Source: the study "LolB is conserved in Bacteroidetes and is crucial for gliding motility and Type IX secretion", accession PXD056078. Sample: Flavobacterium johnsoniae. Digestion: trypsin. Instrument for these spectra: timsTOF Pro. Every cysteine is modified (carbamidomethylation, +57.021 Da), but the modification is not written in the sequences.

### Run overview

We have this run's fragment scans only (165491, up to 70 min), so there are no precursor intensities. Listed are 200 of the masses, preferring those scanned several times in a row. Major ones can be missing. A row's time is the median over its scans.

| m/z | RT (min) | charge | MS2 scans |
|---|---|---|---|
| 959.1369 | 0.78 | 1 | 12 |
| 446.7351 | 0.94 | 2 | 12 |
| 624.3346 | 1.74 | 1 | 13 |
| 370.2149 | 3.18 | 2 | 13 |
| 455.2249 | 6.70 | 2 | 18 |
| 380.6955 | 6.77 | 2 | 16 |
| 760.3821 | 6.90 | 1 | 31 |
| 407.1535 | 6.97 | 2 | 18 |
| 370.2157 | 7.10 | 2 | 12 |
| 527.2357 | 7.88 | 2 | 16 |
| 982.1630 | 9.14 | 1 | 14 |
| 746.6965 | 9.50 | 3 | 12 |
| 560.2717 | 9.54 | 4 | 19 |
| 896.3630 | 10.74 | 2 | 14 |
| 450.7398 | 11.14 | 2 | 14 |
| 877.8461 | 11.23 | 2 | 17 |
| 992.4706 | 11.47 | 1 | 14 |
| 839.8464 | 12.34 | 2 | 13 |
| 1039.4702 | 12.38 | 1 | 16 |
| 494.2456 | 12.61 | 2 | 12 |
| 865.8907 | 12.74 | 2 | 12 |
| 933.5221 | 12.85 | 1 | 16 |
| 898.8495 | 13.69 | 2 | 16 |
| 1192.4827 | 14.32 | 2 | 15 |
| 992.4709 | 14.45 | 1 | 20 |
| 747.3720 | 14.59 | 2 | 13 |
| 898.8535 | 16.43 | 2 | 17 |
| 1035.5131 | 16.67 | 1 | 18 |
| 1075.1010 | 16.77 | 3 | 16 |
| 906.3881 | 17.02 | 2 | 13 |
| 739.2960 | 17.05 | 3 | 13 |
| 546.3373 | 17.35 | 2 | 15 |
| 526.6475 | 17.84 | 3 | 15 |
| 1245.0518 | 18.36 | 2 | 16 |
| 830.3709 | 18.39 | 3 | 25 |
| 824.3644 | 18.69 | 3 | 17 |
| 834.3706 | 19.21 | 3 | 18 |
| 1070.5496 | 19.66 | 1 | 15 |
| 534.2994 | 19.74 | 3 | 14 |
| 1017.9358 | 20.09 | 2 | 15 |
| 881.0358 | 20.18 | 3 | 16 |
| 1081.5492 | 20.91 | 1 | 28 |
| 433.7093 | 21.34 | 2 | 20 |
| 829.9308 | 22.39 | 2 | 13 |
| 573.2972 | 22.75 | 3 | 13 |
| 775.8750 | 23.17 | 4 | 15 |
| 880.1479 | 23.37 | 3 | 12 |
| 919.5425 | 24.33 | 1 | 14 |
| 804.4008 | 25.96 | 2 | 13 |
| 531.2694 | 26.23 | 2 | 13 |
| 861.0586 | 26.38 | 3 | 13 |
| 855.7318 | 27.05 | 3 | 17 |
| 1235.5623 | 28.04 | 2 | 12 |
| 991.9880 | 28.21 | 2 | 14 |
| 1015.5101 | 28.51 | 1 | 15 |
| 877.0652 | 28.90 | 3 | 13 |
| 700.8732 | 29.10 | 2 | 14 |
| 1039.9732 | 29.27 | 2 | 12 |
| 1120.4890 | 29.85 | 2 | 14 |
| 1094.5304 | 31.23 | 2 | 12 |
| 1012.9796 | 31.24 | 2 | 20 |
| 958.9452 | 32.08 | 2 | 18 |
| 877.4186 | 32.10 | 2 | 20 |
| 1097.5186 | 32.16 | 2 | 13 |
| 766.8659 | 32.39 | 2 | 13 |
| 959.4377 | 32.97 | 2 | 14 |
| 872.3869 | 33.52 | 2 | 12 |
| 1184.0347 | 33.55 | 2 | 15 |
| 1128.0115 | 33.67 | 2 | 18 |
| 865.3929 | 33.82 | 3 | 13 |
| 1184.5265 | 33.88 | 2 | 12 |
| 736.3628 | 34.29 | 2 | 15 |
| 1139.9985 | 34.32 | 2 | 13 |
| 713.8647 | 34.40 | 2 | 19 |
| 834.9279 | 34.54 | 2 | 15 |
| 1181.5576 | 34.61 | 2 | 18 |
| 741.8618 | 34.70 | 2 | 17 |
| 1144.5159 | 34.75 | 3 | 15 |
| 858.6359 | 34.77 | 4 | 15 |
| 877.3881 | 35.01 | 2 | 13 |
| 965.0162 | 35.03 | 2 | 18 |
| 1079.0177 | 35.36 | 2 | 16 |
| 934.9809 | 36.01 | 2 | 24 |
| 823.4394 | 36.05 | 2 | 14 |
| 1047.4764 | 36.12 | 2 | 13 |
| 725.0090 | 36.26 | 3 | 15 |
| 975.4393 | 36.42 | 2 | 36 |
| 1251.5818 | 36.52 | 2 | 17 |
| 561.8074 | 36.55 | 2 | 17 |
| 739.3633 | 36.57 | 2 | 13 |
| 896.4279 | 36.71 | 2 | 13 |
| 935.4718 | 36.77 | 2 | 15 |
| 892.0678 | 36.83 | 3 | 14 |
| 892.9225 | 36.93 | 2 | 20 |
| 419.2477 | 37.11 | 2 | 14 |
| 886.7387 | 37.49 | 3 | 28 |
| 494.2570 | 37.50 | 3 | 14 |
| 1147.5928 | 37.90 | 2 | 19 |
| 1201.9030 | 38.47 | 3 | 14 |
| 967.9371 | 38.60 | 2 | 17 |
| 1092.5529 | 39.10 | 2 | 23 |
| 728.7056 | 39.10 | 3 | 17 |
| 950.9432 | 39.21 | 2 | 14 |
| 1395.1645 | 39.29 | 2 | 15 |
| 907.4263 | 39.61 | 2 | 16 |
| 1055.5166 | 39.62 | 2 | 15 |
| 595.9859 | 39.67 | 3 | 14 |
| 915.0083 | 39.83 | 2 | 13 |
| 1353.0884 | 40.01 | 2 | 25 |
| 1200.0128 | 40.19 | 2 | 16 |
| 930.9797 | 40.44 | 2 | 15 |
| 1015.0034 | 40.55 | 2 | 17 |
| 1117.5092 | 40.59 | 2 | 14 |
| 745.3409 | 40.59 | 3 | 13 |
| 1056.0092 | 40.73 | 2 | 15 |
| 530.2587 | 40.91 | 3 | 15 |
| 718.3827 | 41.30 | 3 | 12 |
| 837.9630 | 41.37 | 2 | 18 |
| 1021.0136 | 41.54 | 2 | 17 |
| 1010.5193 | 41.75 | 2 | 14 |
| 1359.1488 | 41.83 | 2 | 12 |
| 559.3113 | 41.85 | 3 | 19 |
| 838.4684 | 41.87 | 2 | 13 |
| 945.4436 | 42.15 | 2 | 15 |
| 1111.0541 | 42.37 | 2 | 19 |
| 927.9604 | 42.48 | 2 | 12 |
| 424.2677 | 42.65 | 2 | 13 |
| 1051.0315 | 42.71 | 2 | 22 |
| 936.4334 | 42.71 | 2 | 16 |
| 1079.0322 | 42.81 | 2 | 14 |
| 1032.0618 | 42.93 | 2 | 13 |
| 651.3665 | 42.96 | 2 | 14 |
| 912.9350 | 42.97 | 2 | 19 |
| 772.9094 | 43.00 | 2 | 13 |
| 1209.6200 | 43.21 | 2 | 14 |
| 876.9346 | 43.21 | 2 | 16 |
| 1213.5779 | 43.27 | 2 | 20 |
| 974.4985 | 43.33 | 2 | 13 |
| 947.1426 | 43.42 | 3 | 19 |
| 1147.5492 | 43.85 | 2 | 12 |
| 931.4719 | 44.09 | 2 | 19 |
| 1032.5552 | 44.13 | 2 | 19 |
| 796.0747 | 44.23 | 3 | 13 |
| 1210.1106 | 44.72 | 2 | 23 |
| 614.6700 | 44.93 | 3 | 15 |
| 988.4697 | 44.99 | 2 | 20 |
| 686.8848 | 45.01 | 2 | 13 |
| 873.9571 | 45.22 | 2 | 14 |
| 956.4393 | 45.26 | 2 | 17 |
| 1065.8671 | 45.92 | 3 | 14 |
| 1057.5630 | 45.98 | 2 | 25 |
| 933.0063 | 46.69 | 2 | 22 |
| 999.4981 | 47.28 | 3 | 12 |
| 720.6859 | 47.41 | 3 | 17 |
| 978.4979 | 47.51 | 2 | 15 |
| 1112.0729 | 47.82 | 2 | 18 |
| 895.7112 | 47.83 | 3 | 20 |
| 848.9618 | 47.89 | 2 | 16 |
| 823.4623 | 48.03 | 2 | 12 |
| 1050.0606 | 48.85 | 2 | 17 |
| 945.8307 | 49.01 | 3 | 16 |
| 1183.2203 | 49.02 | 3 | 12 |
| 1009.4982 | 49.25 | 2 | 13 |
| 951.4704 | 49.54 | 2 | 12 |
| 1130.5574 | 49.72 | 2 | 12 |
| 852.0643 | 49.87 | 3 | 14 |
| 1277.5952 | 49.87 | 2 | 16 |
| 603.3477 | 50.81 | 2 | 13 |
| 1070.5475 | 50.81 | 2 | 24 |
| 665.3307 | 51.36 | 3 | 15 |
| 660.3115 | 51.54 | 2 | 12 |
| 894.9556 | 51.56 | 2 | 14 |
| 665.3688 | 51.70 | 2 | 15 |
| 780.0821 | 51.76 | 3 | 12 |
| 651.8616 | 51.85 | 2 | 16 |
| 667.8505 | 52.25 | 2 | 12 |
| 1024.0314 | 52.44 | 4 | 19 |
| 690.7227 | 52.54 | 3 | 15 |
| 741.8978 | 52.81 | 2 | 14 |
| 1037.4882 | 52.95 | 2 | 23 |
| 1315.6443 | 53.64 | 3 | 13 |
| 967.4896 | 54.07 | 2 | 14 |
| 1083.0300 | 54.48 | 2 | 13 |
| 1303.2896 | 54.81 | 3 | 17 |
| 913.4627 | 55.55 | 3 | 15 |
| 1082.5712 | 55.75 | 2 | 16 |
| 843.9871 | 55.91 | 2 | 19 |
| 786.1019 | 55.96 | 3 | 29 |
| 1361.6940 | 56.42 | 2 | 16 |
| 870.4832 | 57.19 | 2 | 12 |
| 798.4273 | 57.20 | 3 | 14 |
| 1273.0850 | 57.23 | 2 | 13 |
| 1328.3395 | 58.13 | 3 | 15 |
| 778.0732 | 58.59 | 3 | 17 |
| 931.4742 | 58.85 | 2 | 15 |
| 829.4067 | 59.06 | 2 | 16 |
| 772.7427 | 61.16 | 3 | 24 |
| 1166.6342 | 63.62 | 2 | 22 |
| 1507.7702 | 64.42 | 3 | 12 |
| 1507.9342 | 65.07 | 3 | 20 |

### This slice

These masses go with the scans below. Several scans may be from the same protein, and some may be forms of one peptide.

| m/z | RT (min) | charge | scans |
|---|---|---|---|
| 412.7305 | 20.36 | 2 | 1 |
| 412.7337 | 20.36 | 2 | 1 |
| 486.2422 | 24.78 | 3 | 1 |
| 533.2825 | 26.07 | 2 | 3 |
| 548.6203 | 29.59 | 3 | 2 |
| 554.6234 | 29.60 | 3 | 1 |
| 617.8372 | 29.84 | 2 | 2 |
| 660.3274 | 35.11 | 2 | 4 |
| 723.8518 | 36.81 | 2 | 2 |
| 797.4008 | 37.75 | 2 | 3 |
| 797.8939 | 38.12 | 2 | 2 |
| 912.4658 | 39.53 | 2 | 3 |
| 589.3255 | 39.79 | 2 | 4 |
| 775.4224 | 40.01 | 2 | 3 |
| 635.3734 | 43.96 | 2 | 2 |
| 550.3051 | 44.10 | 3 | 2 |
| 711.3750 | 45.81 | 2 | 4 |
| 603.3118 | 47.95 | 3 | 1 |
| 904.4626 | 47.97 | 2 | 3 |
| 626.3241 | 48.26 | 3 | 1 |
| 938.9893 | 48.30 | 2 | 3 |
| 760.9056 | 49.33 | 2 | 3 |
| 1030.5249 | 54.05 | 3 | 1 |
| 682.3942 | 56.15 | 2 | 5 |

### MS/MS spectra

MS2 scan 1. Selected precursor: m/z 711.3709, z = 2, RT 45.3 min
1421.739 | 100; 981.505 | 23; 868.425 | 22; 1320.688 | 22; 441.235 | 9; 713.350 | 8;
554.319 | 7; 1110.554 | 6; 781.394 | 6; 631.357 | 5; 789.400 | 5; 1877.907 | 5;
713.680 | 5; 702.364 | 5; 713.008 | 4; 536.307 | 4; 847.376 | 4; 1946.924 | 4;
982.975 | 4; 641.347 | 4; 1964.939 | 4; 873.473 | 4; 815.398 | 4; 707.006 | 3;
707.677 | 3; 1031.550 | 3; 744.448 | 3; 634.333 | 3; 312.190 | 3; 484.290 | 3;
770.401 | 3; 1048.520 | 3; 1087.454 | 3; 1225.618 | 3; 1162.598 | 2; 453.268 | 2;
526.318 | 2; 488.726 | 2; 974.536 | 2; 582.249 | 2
Assigned peaks:
| m/z | ion |
|---|---|
| 312.19 | b3 |
| 441.24 | b4 |
| 453.27 | int(PLEL) |
| 536.31 | b5-H2O |
| 554.32 | b5 |
| 634.33 | y5 |
| 641.35 | b6 |
| 702.36 | p-H2O(2+) |
| 770.40 | b7-H2O |
| 781.39 | y6 |
| 868.43 | y7 |
| 981.51 | y8 |
| 1110.55 | y9 |
| 1320.69 | y11 |
| 1421.74 | p |
Match: TPLELSFMQVEK
Match probability: 99%
Lower-ranked matches: n/a

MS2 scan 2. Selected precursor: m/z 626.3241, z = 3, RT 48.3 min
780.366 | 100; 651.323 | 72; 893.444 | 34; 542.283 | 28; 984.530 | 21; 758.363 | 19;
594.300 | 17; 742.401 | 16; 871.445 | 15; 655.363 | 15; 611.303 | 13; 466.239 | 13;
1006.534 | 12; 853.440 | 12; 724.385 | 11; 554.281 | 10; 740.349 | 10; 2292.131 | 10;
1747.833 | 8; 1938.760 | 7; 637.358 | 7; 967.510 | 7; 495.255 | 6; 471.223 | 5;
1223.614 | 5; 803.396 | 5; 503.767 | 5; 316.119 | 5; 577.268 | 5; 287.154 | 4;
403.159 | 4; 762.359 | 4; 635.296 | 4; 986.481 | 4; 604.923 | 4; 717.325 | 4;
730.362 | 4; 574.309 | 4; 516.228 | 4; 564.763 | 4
Assigned peaks:
| m/z | ion |
|---|---|
| 466.24 | y3 |
| 495.26 | y8-NH3(2+) |
| 503.77 | y8(2+) |
| 542.28 | b5 |
| 577.27 | y4-NH3 |
| 594.30 | y4 |
| 637.36 | b6-H2O |
| 651.32 | y5 |
| 655.36 | b6 |
| 724.39 | b7-H2O |
| 742.40 | b7 |
| 762.36 | y6-H2O |
| 780.37 | y6 |
| 853.44 | b8-H2O |
| 871.45 | b8 |
| 893.44 | y7 |
| 984.53 | b9 |
| 1006.53 | y8 |
Match: IIDAEISELIEGQYQR
Match probability: 99%
Lower-ranked matches: n/a

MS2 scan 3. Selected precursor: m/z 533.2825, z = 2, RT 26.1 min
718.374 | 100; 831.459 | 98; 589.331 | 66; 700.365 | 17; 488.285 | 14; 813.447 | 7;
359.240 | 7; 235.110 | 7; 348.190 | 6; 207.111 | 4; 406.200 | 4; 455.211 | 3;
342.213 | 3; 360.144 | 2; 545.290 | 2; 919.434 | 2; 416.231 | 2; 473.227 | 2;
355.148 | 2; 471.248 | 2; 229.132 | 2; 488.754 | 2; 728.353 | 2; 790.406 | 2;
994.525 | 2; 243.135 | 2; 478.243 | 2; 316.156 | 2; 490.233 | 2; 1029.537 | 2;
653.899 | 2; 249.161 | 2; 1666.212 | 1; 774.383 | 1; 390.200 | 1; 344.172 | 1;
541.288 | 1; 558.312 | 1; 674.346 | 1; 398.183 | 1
Assigned peaks:
| m/z | ion |
|---|---|
| 207.11 | a2 |
| 229.13 | y2-NH3 |
| 235.11 | b2 |
| 243.14 | int(IE) |
| 342.21 | y3-NH3 |
| 348.19 | b3 |
| 359.24 | y3 |
| 406.20 | int(YIE) |
| 416.23 | y7(2+) |
| 471.25 | y4-NH3 |
| 473.23 | int(IETE) |
| 488.29 | y4 |
| 488.75 | y8-H2O(2+) |
| 589.33 | y5 |
| 700.37 | y6-H2O |
| 718.37 | y6 |
| 813.45 | y7-H2O |
| 831.46 | y7 |
| 994.53 | y8 |
Match: AYIETEIAR
Match probability: 99%
Lower-ranked matches: n/a

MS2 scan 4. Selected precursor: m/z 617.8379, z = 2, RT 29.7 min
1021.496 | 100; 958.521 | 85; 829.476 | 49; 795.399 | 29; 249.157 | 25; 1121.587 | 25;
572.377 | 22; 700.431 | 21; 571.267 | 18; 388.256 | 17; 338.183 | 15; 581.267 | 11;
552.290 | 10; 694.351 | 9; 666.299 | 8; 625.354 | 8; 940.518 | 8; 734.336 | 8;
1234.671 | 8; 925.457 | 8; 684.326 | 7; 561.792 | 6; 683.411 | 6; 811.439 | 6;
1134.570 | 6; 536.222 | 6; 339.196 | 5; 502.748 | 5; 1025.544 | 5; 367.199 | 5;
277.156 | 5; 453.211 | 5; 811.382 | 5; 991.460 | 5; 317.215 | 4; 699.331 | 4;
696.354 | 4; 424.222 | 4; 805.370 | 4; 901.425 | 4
Assigned peaks:
| m/z | ion |
|---|---|
| 249.16 | a2 |
| 277.16 | b2 |
| 317.22 | y3 |
| 388.26 | y4 |
| 552.29 | y10-H2O(2+) |
| 572.38 | y6 |
| 683.41 | y7-NH3 |
| 700.43 | y7 |
| 734.34 | b6 |
| 829.48 | y8 |
| 901.43 | b8-NH3 |
| 940.52 | y9-H2O |
| 958.52 | y9 |
| 1121.59 | y10 |
| 1234.67 | p |
Match: IYEEQAIALGK
Match probability: 99%
Lower-ranked matches: n/a
Likely also present: VIPETLQDYR (2+, m/z 617.33): y2 338.18, y3 453.21, y4 581.27, y5 694.35, y6 795.40, y8 1021.50

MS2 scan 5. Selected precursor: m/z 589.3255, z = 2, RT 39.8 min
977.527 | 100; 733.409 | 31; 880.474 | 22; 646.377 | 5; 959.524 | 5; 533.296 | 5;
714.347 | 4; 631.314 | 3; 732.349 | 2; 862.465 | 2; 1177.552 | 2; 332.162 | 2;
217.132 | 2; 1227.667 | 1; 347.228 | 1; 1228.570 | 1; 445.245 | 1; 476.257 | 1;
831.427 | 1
Assigned peaks:
| m/z | ion |
|---|---|
| 332.16 | int(PFS) |
| 347.23 | y3 |
| 445.25 | b4 |
| 533.30 | y5 |
| 646.38 | y6 |
| 733.41 | y7 |
| 831.43 | b8 |
| 862.47 | y8-H2O |
| 880.47 | y8 |
| 959.52 | y9-H2O |
| 977.53 | y9 |
Match: SIPFSLGETVK
Match probability: 99%
Lower-ranked matches: n/a

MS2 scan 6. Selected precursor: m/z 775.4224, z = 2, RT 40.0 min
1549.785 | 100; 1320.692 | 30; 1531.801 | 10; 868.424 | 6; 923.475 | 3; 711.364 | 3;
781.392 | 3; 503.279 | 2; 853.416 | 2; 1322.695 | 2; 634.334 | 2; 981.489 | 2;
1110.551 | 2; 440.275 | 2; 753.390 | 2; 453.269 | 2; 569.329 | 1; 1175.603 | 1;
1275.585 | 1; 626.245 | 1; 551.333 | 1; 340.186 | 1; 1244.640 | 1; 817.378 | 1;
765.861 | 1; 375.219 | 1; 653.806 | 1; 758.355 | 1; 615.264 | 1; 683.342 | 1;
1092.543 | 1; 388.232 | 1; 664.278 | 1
Relative to scan 1, the neutral mass is about 128.10 Da heavier. Recurring here: scan 1's y5, y6, y7, y8, y9 and y11. Moved by the same mass: scan 1's b4 to 569.33 (b5 here).
Assigned peaks:
| m/z | ion |
|---|---|
| 340.19 | int(PLE) |
| 375.22 | y3 |
| 453.27 | int(PLEL) |
| 503.28 | y4 |
| 569.33 | b5 |
| 634.33 | y5 |
| 711.36 | y12(2+) |
| 781.39 | y6 |
| 868.42 | y7 |
| 981.49 | y8 |
| 1092.54 | y9-H2O |
| 1110.55 | y9 |
| 1175.60 | b10 |
| 1320.69 | y11 |
Match: KTPLELSFMQVEK
Match probability: 99%
Lower-ranked matches: n/a

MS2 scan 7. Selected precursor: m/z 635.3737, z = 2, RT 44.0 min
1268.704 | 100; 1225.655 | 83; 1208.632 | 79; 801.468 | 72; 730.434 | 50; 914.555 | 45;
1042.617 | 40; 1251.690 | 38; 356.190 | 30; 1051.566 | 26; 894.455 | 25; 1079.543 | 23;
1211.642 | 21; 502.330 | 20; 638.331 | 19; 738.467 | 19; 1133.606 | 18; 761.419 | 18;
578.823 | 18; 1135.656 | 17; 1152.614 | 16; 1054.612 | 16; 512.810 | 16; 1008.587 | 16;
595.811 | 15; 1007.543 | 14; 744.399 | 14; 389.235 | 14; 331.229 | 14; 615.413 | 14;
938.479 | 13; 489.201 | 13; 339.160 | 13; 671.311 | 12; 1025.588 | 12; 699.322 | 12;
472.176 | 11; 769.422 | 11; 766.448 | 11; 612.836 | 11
Assigned peaks:
| m/z | ion |
|---|---|
| 339.16 | b3-NH3 |
| 356.19 | b3 |
| 389.24 | y3 |
| 502.33 | y4 |
| 512.81 | y9-H2O(2+) |
| 578.82 | y10(2+) |
| 615.41 | y5 |
| 730.43 | y6 |
| 801.47 | y7 |
| 914.56 | y8 |
| 1025.59 | y9-NH3 |
| 1042.62 | y9 |
Match: LNQLADILIEK
Match probability: 99%
Lower-ranked matches: n/a

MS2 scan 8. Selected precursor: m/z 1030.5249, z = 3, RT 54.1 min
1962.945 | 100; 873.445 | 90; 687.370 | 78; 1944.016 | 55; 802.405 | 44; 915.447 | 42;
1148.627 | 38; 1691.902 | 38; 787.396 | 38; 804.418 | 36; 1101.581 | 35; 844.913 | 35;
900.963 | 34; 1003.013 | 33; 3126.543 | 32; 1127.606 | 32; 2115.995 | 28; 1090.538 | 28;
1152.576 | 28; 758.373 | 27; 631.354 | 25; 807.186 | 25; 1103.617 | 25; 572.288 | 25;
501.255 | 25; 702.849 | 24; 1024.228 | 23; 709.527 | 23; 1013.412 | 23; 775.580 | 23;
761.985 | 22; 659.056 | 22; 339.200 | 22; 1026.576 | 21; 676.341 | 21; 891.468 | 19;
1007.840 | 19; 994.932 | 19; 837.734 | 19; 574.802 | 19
Assigned peaks:
| m/z | ion |
|---|---|
| 687.37 | y8 |
| 802.41 | y9 |
| 873.45 | y10 |
| 891.47 | y21-H2O(2+) |
| 915.45 | b8 |
| 1127.61 | b10 |
| 1152.58 | y25(2+) |
| 1962.95 | y22 |
Match: TLSEQNIELVYGGANVGLMGAVADGALNAGGK
Match probability: 60%
Lower-ranked matches: n/a

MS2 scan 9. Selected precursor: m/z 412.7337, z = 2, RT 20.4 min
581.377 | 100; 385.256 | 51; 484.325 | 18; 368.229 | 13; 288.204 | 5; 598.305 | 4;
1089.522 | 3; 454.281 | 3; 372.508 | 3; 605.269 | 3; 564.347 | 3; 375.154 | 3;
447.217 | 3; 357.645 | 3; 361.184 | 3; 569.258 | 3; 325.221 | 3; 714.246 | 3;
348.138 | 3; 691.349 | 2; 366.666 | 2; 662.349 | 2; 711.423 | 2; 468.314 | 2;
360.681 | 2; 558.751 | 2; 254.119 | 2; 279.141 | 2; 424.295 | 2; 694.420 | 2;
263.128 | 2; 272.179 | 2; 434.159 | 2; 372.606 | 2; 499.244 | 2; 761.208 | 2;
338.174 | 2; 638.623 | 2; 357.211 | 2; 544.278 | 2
Assigned peaks:
| m/z | ion |
|---|---|
| 288.20 | y2 |
| 368.23 | y3-NH3 |
| 385.26 | y3 |
| 484.33 | y4 |
| 564.35 | y5-NH3 |
| 581.38 | y5 |
Match: GGEPVPLR
Match probability: 99%
Lower-ranked matches: n/a

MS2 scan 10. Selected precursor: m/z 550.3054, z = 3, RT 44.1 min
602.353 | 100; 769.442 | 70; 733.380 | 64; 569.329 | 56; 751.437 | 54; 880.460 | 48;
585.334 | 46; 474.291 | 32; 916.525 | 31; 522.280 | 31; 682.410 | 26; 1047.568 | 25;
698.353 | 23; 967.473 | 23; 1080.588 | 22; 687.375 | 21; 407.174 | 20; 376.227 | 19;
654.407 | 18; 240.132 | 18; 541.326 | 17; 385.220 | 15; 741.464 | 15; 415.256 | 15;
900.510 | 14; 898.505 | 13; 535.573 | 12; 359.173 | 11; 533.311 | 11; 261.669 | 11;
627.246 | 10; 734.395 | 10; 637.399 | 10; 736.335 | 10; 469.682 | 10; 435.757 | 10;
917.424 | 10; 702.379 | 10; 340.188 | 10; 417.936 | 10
Relative to scan 6, this peptide measures about 99.06 Da heavier. Shared peaks include scan 6's b5. Shifted by that mass: that scan's y3 to 474.29 (y4 here), y4 to 602.35 (y5 here), y6 to 880.46 (y7 here), y7 to 967.47 (y8 here).
Assigned peaks:
| m/z | ion |
|---|---|
| 340.19 | int(PLE) |
| 359.17 | int(MQV) |
| 376.23 | b7-H2O(2+) |
| 385.22 | b7(2+) |
| 407.17 | int(FMQ) |
| 474.29 | y4 |
| 569.33 | b5 |
| 585.33 | y5-NH3 |
| 602.35 | y5 |
| 682.41 | b6 |
| 687.38 | int(PLELSF) |
| 702.38 | b12(2+) |
| 733.38 | y6 |
| 751.44 | b7-H2O |
| 769.44 | b7 |
| 880.46 | y7 |
| 898.51 | b8-H2O |
| 916.53 | b8 |
| 967.47 | y8 |
| 1047.57 | b9 |
| 1080.59 | y9 |
Match: KTPLELSFMQVEKV
Match probability: 99%
Lower-ranked matches: n/a

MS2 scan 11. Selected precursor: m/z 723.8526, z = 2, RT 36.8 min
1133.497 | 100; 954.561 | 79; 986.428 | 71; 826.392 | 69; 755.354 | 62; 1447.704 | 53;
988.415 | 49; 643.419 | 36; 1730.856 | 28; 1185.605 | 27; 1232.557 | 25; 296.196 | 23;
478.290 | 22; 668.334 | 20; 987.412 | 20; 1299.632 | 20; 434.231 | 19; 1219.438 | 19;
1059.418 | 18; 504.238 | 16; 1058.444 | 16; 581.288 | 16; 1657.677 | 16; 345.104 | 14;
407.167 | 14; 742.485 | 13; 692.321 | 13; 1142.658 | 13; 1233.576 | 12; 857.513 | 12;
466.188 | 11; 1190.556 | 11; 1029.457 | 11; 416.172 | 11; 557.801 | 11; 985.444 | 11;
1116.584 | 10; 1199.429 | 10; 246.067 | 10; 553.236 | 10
Assigned peaks:
| m/z | ion |
|---|---|
| 296.20 | b3-H2O |
| 434.23 | y4 |
| 581.29 | y5 |
| 668.33 | y6 |
| 755.35 | y7 |
| 826.39 | y8 |
| 986.43 | y9 |
| 1133.50 | y10 |
| 1232.56 | y11 |
Match: ITVFCASSFGTEK
Match probability: 99%
Lower-ranked matches: n/a

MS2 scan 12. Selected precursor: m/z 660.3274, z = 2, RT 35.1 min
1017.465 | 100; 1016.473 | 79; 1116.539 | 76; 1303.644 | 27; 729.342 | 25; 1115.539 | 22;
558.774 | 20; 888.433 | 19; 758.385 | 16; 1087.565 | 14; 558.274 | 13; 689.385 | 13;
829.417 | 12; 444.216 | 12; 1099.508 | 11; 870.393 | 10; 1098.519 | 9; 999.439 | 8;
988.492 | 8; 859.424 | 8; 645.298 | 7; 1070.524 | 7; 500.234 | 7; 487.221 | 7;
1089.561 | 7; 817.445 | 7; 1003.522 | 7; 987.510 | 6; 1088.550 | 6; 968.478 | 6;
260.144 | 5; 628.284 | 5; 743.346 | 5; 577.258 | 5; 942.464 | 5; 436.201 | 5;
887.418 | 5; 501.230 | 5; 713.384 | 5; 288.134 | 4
Assigned peaks:
| m/z | ion |
|---|---|
| 260.14 | a2 |
| 288.13 | b2 |
| 444.22 | b7(2+) |
| 558.27 | b9(2+) |
| 645.30 | b5 |
| 758.39 | b6 |
| 870.39 | b7-NH3 |
| 887.42 | b7 |
| 999.44 | b8-NH3 |
| 1016.47 | b8 |
| 1098.52 | b9-NH3 |
| 1115.54 | b9 |
Match: TWDKNLEEVVS
Match probability: 99%
Lower-ranked matches: n/a

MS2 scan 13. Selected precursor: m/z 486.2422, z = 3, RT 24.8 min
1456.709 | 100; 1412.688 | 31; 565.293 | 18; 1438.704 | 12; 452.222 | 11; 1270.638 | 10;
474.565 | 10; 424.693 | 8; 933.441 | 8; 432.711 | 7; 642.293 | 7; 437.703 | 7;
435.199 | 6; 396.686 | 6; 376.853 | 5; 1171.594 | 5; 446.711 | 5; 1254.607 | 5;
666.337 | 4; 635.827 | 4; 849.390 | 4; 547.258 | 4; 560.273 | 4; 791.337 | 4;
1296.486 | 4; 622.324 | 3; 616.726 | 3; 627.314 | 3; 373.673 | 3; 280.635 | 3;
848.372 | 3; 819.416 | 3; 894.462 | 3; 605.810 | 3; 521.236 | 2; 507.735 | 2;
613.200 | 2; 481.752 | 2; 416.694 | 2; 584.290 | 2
Assigned peaks: no assignments
Match: no reliable match

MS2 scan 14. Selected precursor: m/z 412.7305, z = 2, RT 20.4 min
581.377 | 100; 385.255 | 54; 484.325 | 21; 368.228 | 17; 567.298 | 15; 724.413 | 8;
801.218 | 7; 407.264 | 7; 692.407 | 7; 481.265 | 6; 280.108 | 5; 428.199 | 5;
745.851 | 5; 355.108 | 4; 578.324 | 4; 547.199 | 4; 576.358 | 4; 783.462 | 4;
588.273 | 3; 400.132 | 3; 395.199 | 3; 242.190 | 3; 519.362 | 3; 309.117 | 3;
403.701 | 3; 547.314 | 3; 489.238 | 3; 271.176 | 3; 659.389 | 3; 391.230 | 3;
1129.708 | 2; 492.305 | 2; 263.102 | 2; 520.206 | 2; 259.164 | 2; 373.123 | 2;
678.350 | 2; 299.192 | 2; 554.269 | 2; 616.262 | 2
Same precursor as scan 9 and at about the same time. Recurring here: that scan's y3, y4 and y5.
Assigned peaks:
| m/z | ion |
|---|---|
| 271.18 | y2-NH3 |
| 368.23 | y3-NH3 |
| 385.26 | y3 |
| 407.26 | int(PVPL) |
| 484.33 | y4 |
| 581.38 | y5 |
| 692.41 | y6-H2O |
Match: GGEPVPLR
Match probability: 90%
Lower-ranked matches: n/a

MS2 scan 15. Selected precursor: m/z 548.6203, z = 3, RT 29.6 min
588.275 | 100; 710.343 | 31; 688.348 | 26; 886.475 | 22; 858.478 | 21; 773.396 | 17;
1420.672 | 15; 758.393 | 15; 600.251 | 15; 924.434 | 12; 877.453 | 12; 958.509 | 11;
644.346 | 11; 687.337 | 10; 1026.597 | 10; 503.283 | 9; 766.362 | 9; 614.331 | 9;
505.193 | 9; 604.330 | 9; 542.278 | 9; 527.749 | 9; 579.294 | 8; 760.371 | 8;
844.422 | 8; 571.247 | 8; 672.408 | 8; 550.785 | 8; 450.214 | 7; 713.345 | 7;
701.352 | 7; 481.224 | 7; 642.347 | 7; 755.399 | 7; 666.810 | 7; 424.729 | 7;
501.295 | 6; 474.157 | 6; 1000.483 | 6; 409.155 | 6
Assigned peaks:
| m/z | ion |
|---|---|
| 571.25 | y5-NH3 |
| 588.28 | y5 |
| 644.35 | b6 |
| 687.34 | y6 |
| 758.39 | y7 |
| 773.40 | b7 |
| 858.48 | a8 |
| 886.48 | b8 |
Match: MLGKVDELAVNT[-18.0106]DTR
Match probability: 15%
Lower-ranked matches: MLGKVDELAVNTDT[-18.0106]R 15%; MLGKVDELAVNTD[-18.0106]TR 10%
The site of the modification is ambiguous.

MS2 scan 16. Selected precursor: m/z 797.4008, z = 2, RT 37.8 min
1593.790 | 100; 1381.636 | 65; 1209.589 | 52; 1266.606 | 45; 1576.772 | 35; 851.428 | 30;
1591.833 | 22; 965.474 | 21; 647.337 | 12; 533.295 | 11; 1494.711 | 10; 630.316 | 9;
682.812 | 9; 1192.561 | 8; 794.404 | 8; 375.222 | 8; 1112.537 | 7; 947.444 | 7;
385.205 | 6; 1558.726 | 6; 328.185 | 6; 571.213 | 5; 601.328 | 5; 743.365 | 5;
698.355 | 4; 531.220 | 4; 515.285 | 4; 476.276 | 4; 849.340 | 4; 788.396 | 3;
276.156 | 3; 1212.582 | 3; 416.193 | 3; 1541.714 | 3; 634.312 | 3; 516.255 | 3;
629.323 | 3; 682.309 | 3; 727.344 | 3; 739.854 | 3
Assigned peaks:
| m/z | ion |
|---|---|
| 276.16 | y2 |
| 328.19 | b3 |
| 375.22 | y3 |
| 385.21 | b4 |
| 416.19 | int(GPFN) |
| 476.28 | y4 |
| 515.29 | y5-H2O |
| 533.30 | y5 |
| 629.32 | b6 |
| 630.32 | y6-NH3 |
| 647.34 | y6 |
| 682.31 | y13-H2O(2+) |
| 682.81 | y13-NH3(2+) |
| 743.37 | b7 |
| 788.40 | p-H2O(2+) |
| 794.40 | y7 |
| 851.43 | y8 |
| 947.44 | b9 |
| 965.47 | y9 |
| 1112.54 | y10 |
| 1192.56 | y11-NH3 |
| 1209.59 | y11 |
| 1266.61 | y12 |
| 1381.64 | y13 |
| 1494.71 | y14 |
| 1593.79 | p |
Match: VIDGPFNGFNGTVEK
Match probability: 99%
Lower-ranked matches: n/a

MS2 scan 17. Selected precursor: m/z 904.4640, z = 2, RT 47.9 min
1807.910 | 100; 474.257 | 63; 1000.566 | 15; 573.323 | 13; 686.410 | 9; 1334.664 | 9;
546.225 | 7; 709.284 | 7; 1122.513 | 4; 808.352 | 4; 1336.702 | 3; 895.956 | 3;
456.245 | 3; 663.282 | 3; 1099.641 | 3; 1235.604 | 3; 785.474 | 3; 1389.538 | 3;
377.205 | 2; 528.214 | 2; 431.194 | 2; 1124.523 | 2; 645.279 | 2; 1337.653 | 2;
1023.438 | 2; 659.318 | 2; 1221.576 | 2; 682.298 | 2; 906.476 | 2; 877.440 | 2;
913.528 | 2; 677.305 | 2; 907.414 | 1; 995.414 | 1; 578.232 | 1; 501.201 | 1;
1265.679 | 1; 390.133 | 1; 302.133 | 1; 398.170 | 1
Assigned peaks:
| m/z | ion |
|---|---|
| 377.21 | y3 |
| 431.19 | b4 |
| 456.25 | y4-H2O |
| 474.26 | y4 |
| 528.21 | b5-H2O |
| 546.23 | b5 |
| 573.32 | y5 |
| 686.41 | y6 |
| 709.28 | b6 |
| 785.47 | y7 |
| 808.35 | b7 |
| 895.96 | p-NH3(2+) |
| 913.53 | y8 |
| 1000.57 | y9 |
| 1023.44 | b9 |
| 1099.64 | y10 |
| 1122.51 | b10 |
| 1235.60 | b11 |
| 1334.66 | b12 |
| 1807.91 | p |
Match: LGMEDYVSQVLVPTEK
Match probability: 99%
Lower-ranked matches: n/a

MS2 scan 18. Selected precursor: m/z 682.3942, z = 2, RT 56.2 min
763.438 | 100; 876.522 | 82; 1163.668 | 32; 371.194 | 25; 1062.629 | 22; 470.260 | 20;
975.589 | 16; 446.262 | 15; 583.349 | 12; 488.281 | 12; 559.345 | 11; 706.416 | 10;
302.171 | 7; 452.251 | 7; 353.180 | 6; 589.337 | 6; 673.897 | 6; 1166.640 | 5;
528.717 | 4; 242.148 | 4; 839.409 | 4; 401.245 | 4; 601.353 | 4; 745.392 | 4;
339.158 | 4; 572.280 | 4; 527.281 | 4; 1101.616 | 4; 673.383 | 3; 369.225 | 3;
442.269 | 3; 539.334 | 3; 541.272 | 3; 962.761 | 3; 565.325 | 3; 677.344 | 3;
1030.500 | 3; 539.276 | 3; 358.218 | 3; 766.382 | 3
Assigned peaks:
| m/z | ion |
|---|---|
| 302.17 | b3 |
| 371.19 | b4-H2O |
| 446.26 | y4 |
| 470.26 | b5-H2O |
| 559.35 | y5 |
| 583.35 | b6-H2O |
| 601.35 | b6 |
| 706.42 | y6 |
| 763.44 | y7 |
| 876.52 | y8 |
| 975.59 | y9 |
| 1062.63 | y10 |
| 1163.67 | y11 |
Match: SITSVIGFLGEIK
Match probability: 99%
Lower-ranked matches: n/a

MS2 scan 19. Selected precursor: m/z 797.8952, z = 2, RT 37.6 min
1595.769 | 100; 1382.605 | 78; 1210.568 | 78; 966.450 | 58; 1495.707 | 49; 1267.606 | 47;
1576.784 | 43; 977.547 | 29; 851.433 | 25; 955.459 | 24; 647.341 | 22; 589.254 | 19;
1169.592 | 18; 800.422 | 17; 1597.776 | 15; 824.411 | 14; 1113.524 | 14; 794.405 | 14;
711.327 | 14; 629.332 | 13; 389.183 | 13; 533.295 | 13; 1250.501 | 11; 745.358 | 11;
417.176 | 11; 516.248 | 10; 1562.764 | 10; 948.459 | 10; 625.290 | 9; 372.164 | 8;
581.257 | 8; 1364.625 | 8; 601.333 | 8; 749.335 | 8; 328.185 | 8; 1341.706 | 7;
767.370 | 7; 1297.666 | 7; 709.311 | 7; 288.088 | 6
Compared with scan 16, the neutral mass is about 0.99 Da heavier. Recurring here: that scan's b3, b6, y5, y6, y7 and y8. Shifted by that mass: that scan's y9 to 966.45, y10 to 1113.52, y11 to 1210.57, y12 to 1267.61, y13 to 1382.61.
Assigned peaks:
| m/z | ion |
|---|---|
| 328.19 | b3 |
| 417.18 | int(DGPF) |
| 533.30 | y5 |
| 601.33 | a6 |
| 625.29 | y12-H2O(2+) |
| 629.33 | b6 |
| 647.34 | y6 |
| 794.41 | y7 |
| 851.43 | y8 |
| 948.46 | b9 |
| 966.45 | y9 |
| 1113.52 | y10 |
| 1210.57 | y11 |
| 1267.61 | y12 |
| 1364.63 | y13-H2O |
| 1382.61 | y13 |
| 1495.71 | y14 |
Match: VIDGPFN[+0.9840]GFNGTVEK
Match probability: 99%
Lower-ranked matches: n/a

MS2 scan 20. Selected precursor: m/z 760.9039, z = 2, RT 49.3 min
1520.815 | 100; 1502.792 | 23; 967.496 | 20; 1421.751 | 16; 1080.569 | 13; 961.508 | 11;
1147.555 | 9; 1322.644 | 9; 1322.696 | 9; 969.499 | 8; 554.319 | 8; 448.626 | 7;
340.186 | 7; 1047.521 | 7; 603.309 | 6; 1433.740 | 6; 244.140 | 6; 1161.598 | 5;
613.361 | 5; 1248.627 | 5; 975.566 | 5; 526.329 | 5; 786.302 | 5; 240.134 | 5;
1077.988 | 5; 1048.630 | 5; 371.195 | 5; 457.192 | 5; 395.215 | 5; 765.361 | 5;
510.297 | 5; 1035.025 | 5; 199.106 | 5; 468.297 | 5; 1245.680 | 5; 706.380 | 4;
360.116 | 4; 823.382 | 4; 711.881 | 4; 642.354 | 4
Compared with scan 1, this peptide measures about 99.07 Da heavier. Recurring here: scan 1's b5. Shifted by that mass: scan 1's y7 to 967.50 (y8 here), y8 to 1080.57 (y9 here).
Assigned peaks:
| m/z | ion |
|---|---|
| 199.11 | b2 |
| 554.32 | b5 |
| 967.50 | y8 |
| 1047.52 | b9 |
| 1080.57 | y9 |
| 1322.70 | y11 |
Match: TPLELSFMQVEKV
Match probability: 90%
Lower-ranked matches: n/a

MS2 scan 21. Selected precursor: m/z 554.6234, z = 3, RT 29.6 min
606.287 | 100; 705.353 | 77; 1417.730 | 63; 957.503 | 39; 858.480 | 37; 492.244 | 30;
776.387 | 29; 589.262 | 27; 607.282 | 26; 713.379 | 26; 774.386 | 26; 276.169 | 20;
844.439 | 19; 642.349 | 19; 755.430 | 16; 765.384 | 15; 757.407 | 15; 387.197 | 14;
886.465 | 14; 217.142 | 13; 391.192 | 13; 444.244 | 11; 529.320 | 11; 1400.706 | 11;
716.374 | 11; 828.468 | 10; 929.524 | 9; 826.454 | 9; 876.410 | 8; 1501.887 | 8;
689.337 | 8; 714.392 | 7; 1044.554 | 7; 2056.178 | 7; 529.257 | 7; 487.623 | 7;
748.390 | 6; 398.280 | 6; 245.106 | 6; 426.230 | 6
Assigned peaks:
| m/z | ion |
|---|---|
| 276.17 | y2 |
| 387.20 | b7(2+) |
| 391.19 | y3 |
| 492.24 | y4 |
| 529.32 | b5 |
| 589.26 | y5-NH3 |
| 606.29 | y5 |
| 705.35 | y6 |
| 757.41 | y14-NH3(2+) |
| 776.39 | y7 |
| 858.48 | a8 |
| 886.47 | b8 |
| 957.50 | b9 |
| 1400.71 | y13-NH3 |
| 1417.73 | y13 |
Match: MLGKVDELAVNTDTR
Match probability: 99%
Lower-ranked matches: n/a

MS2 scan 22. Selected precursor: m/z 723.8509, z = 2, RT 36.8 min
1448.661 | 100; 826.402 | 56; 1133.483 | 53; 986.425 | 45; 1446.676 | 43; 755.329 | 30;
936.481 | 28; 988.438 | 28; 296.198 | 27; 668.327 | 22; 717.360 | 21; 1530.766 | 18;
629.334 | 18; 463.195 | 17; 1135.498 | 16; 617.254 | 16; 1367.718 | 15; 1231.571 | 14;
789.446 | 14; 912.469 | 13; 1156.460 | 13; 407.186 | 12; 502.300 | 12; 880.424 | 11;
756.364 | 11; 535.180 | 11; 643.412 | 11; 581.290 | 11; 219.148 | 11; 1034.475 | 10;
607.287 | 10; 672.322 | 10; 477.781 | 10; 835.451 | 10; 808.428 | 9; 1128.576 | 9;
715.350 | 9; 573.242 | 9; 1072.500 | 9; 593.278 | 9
Same precursor as scan 11 and at about the same time. Recurring here: scan 11's y5, y6, y8, y9 and y10.
Assigned peaks:
| m/z | ion |
|---|---|
| 296.20 | b3-H2O |
| 581.29 | y5 |
| 668.33 | y6 |
| 715.35 | p-NH3(2+) |
| 826.40 | y8 |
| 986.43 | y9 |
| 1133.48 | y10 |
Match: ITVFCASSFGTEK
Match probability: 90%
Lower-ranked matches: n/a

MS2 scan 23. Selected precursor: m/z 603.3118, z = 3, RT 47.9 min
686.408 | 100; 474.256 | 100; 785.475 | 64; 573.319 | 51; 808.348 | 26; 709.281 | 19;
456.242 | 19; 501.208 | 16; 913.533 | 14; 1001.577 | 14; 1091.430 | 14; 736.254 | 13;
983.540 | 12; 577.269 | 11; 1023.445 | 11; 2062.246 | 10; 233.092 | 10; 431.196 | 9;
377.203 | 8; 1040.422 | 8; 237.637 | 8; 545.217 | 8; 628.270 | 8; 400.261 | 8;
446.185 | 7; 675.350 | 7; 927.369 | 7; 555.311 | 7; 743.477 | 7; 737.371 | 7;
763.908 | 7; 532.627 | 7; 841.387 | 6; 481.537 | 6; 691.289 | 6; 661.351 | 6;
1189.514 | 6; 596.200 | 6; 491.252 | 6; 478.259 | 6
The same neutral mass as scan 17, at another charge and at about the same time. Recurring here: that scan's b7, b9, y3, y4, y5, y6, y7 and y8.
Assigned peaks:
| m/z | ion |
|---|---|
| 377.20 | y3 |
| 431.20 | b4 |
| 456.24 | y4-H2O |
| 474.26 | y4 |
| 555.31 | y5-H2O |
| 573.32 | y5 |
| 686.41 | y6 |
| 709.28 | b6 |
| 785.48 | y7 |
| 808.35 | b7 |
| 913.53 | y8 |
| 983.54 | y9-NH3 |
| 1023.45 | b9 |
Match: LGMEDYVSQVLVPTEK
Match probability: 99%
Lower-ranked matches: n/a

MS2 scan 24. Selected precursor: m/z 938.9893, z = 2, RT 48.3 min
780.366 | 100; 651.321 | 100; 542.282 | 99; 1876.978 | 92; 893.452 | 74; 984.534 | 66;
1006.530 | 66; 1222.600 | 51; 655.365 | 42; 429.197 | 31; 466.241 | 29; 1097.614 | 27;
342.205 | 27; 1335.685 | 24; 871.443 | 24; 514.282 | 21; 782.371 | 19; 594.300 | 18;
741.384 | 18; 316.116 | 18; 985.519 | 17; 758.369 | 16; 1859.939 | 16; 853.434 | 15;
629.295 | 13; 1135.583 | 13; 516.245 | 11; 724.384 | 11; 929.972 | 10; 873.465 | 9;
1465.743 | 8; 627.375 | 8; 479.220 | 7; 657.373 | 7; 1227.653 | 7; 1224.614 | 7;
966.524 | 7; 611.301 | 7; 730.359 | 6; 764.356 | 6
The same neutral mass as scan 2, at another charge and at about the same time. The peaks in common include scan 2's b8, b9, y3, y4, y5, y6, y7 and y8.
Assigned peaks:
| m/z | ion |
|---|---|
| 316.12 | int(DAE) |
| 342.21 | b3 |
| 429.20 | int(IDAE) |
| 466.24 | y3 |
| 542.28 | b5 |
| 594.30 | y4 |
| 627.38 | a6 |
| 651.32 | y5 |
| 655.37 | b6 |
| 724.38 | b7-H2O |
| 780.37 | y6 |
| 853.43 | b8-H2O |
| 871.44 | b8 |
| 893.45 | y7 |
| 929.97 | p-H2O(2+) |
| 966.52 | b9-H2O |
| 984.53 | b9 |
| 1006.53 | y8 |
| 1097.61 | b10 |
| 1135.58 | y9 |
| 1222.60 | y10 |
| 1335.69 | y11 |
| 1876.98 | p |
Match: IIDAEISELIEGQYQR
Match probability: 99%
Lower-ranked matches: n/a

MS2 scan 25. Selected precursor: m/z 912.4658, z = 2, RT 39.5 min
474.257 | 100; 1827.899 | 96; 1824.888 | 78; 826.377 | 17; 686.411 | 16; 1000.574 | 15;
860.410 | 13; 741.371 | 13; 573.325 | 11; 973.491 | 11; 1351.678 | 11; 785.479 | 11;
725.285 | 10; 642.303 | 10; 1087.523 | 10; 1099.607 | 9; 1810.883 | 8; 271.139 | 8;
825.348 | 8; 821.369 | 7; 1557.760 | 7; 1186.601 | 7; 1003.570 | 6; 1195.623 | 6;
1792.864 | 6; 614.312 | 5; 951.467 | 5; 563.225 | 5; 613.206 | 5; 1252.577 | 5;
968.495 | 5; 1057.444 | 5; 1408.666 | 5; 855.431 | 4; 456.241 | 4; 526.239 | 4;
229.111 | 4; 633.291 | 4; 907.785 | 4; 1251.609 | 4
Against scan 23, the neutral mass is about 16.00 Da heavier. Shared peaks include that scan's y4, y5, y6 and y7. Shifted by that mass: that scan's b6 to 725.29.
Assigned peaks:
| m/z | ion |
|---|---|
| 474.26 | y4 |
| 573.33 | y5 |
| 686.41 | y6 |
| 725.29 | b6 |
| 785.48 | y7 |
| 1000.57 | y9 |
| 1251.61 | b11 |
Match: LGM[+15.9949]EDYVSQVLVPTEK
Match probability: 90%
Lower-ranked matches: n/a

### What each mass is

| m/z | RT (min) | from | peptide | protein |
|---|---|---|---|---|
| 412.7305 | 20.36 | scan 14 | GGEPVPLR | nusG |
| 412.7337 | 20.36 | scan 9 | GGEPVPLR | nusG |
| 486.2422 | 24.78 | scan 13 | no label | - |
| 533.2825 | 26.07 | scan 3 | AYIETEIAR | nusG |
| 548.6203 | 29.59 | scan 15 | MLGKVDELAVNT[-18.0106]DTR (only a guess) | nusG, if the peptide is right |
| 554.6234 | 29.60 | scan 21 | MLGKVDELAVNTDTR | nusG |
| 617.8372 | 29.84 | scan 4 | IYEEQAIALGK | Cytokinin riboside 5'-monophosphate phosphoribohydrolase (A5FAR5) |
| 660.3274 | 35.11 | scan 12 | TWDKNLEEVVS | ftsH |
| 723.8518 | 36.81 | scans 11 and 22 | ITVFCASSFGTEK | Cytokinin riboside 5'-monophosphate phosphoribohydrolase (A5FAR5) |
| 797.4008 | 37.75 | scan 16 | VIDGPFNGFNGTVEK | nusG |
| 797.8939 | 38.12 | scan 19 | VIDGPFN[+0.9840]GFNGTVEK | nusG |
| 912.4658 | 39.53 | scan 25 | LGM[+15.9949]EDYVSQVLVPTEK | nusG |
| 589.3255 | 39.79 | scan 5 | SIPFSLGETVK | nusG |
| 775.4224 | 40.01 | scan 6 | KTPLELSFMQVEK | nusG |
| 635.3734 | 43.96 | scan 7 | LNQLADILIEK | ftsH |
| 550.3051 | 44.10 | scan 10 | KTPLELSFMQVEKV | nusG |
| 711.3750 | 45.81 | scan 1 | TPLELSFMQVEK | nusG |
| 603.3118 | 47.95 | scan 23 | LGMEDYVSQVLVPTEK | nusG |
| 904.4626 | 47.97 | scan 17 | LGMEDYVSQVLVPTEK | nusG |
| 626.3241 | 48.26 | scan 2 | IIDAEISELIEGQYQR | ftsH |
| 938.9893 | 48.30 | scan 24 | IIDAEISELIEGQYQR | ftsH |
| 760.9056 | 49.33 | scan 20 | TPLELSFMQVEKV | nusG |
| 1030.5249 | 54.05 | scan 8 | TLSEQNIELVYGGANVGLMGAVADGALNAGGK (uncertain) | Cytokinin riboside 5'-monophosphate phosphoribohydrolase (A5FAR5), if the peptide is right |
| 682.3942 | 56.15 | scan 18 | SITSVIGFLGEIK | nusG |

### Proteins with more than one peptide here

- Scans 1, 3, 5, 6, 9, 10, 14, 16, 17, 18, 19, 20, 21, 23 and 25: 11 peptides of Transcription termination/antitermination protein NusG (nusG, A0A1M5U8Q4). These scans cover residues 24-48, 85-105, 112-152 and 170-183 of its 183 residues. Scan 15 may belong here too.
- Scans 2, 7, 12 and 24: 3 peptides of ATP-dependent zinc metalloprotease FtsH (ftsH, A5FGN4). These scans cover residues 578-593, 605-615 and 631-641 of its 641 residues.
- Scans 4, 11 and 22: 2 peptides of Cytokinin riboside 5'-monophosphate phosphoribohydrolase (Fjoh_4702, A5FAR5). These scans cover residues 4-27 of its 193 residues. Scan 8 may belong here too.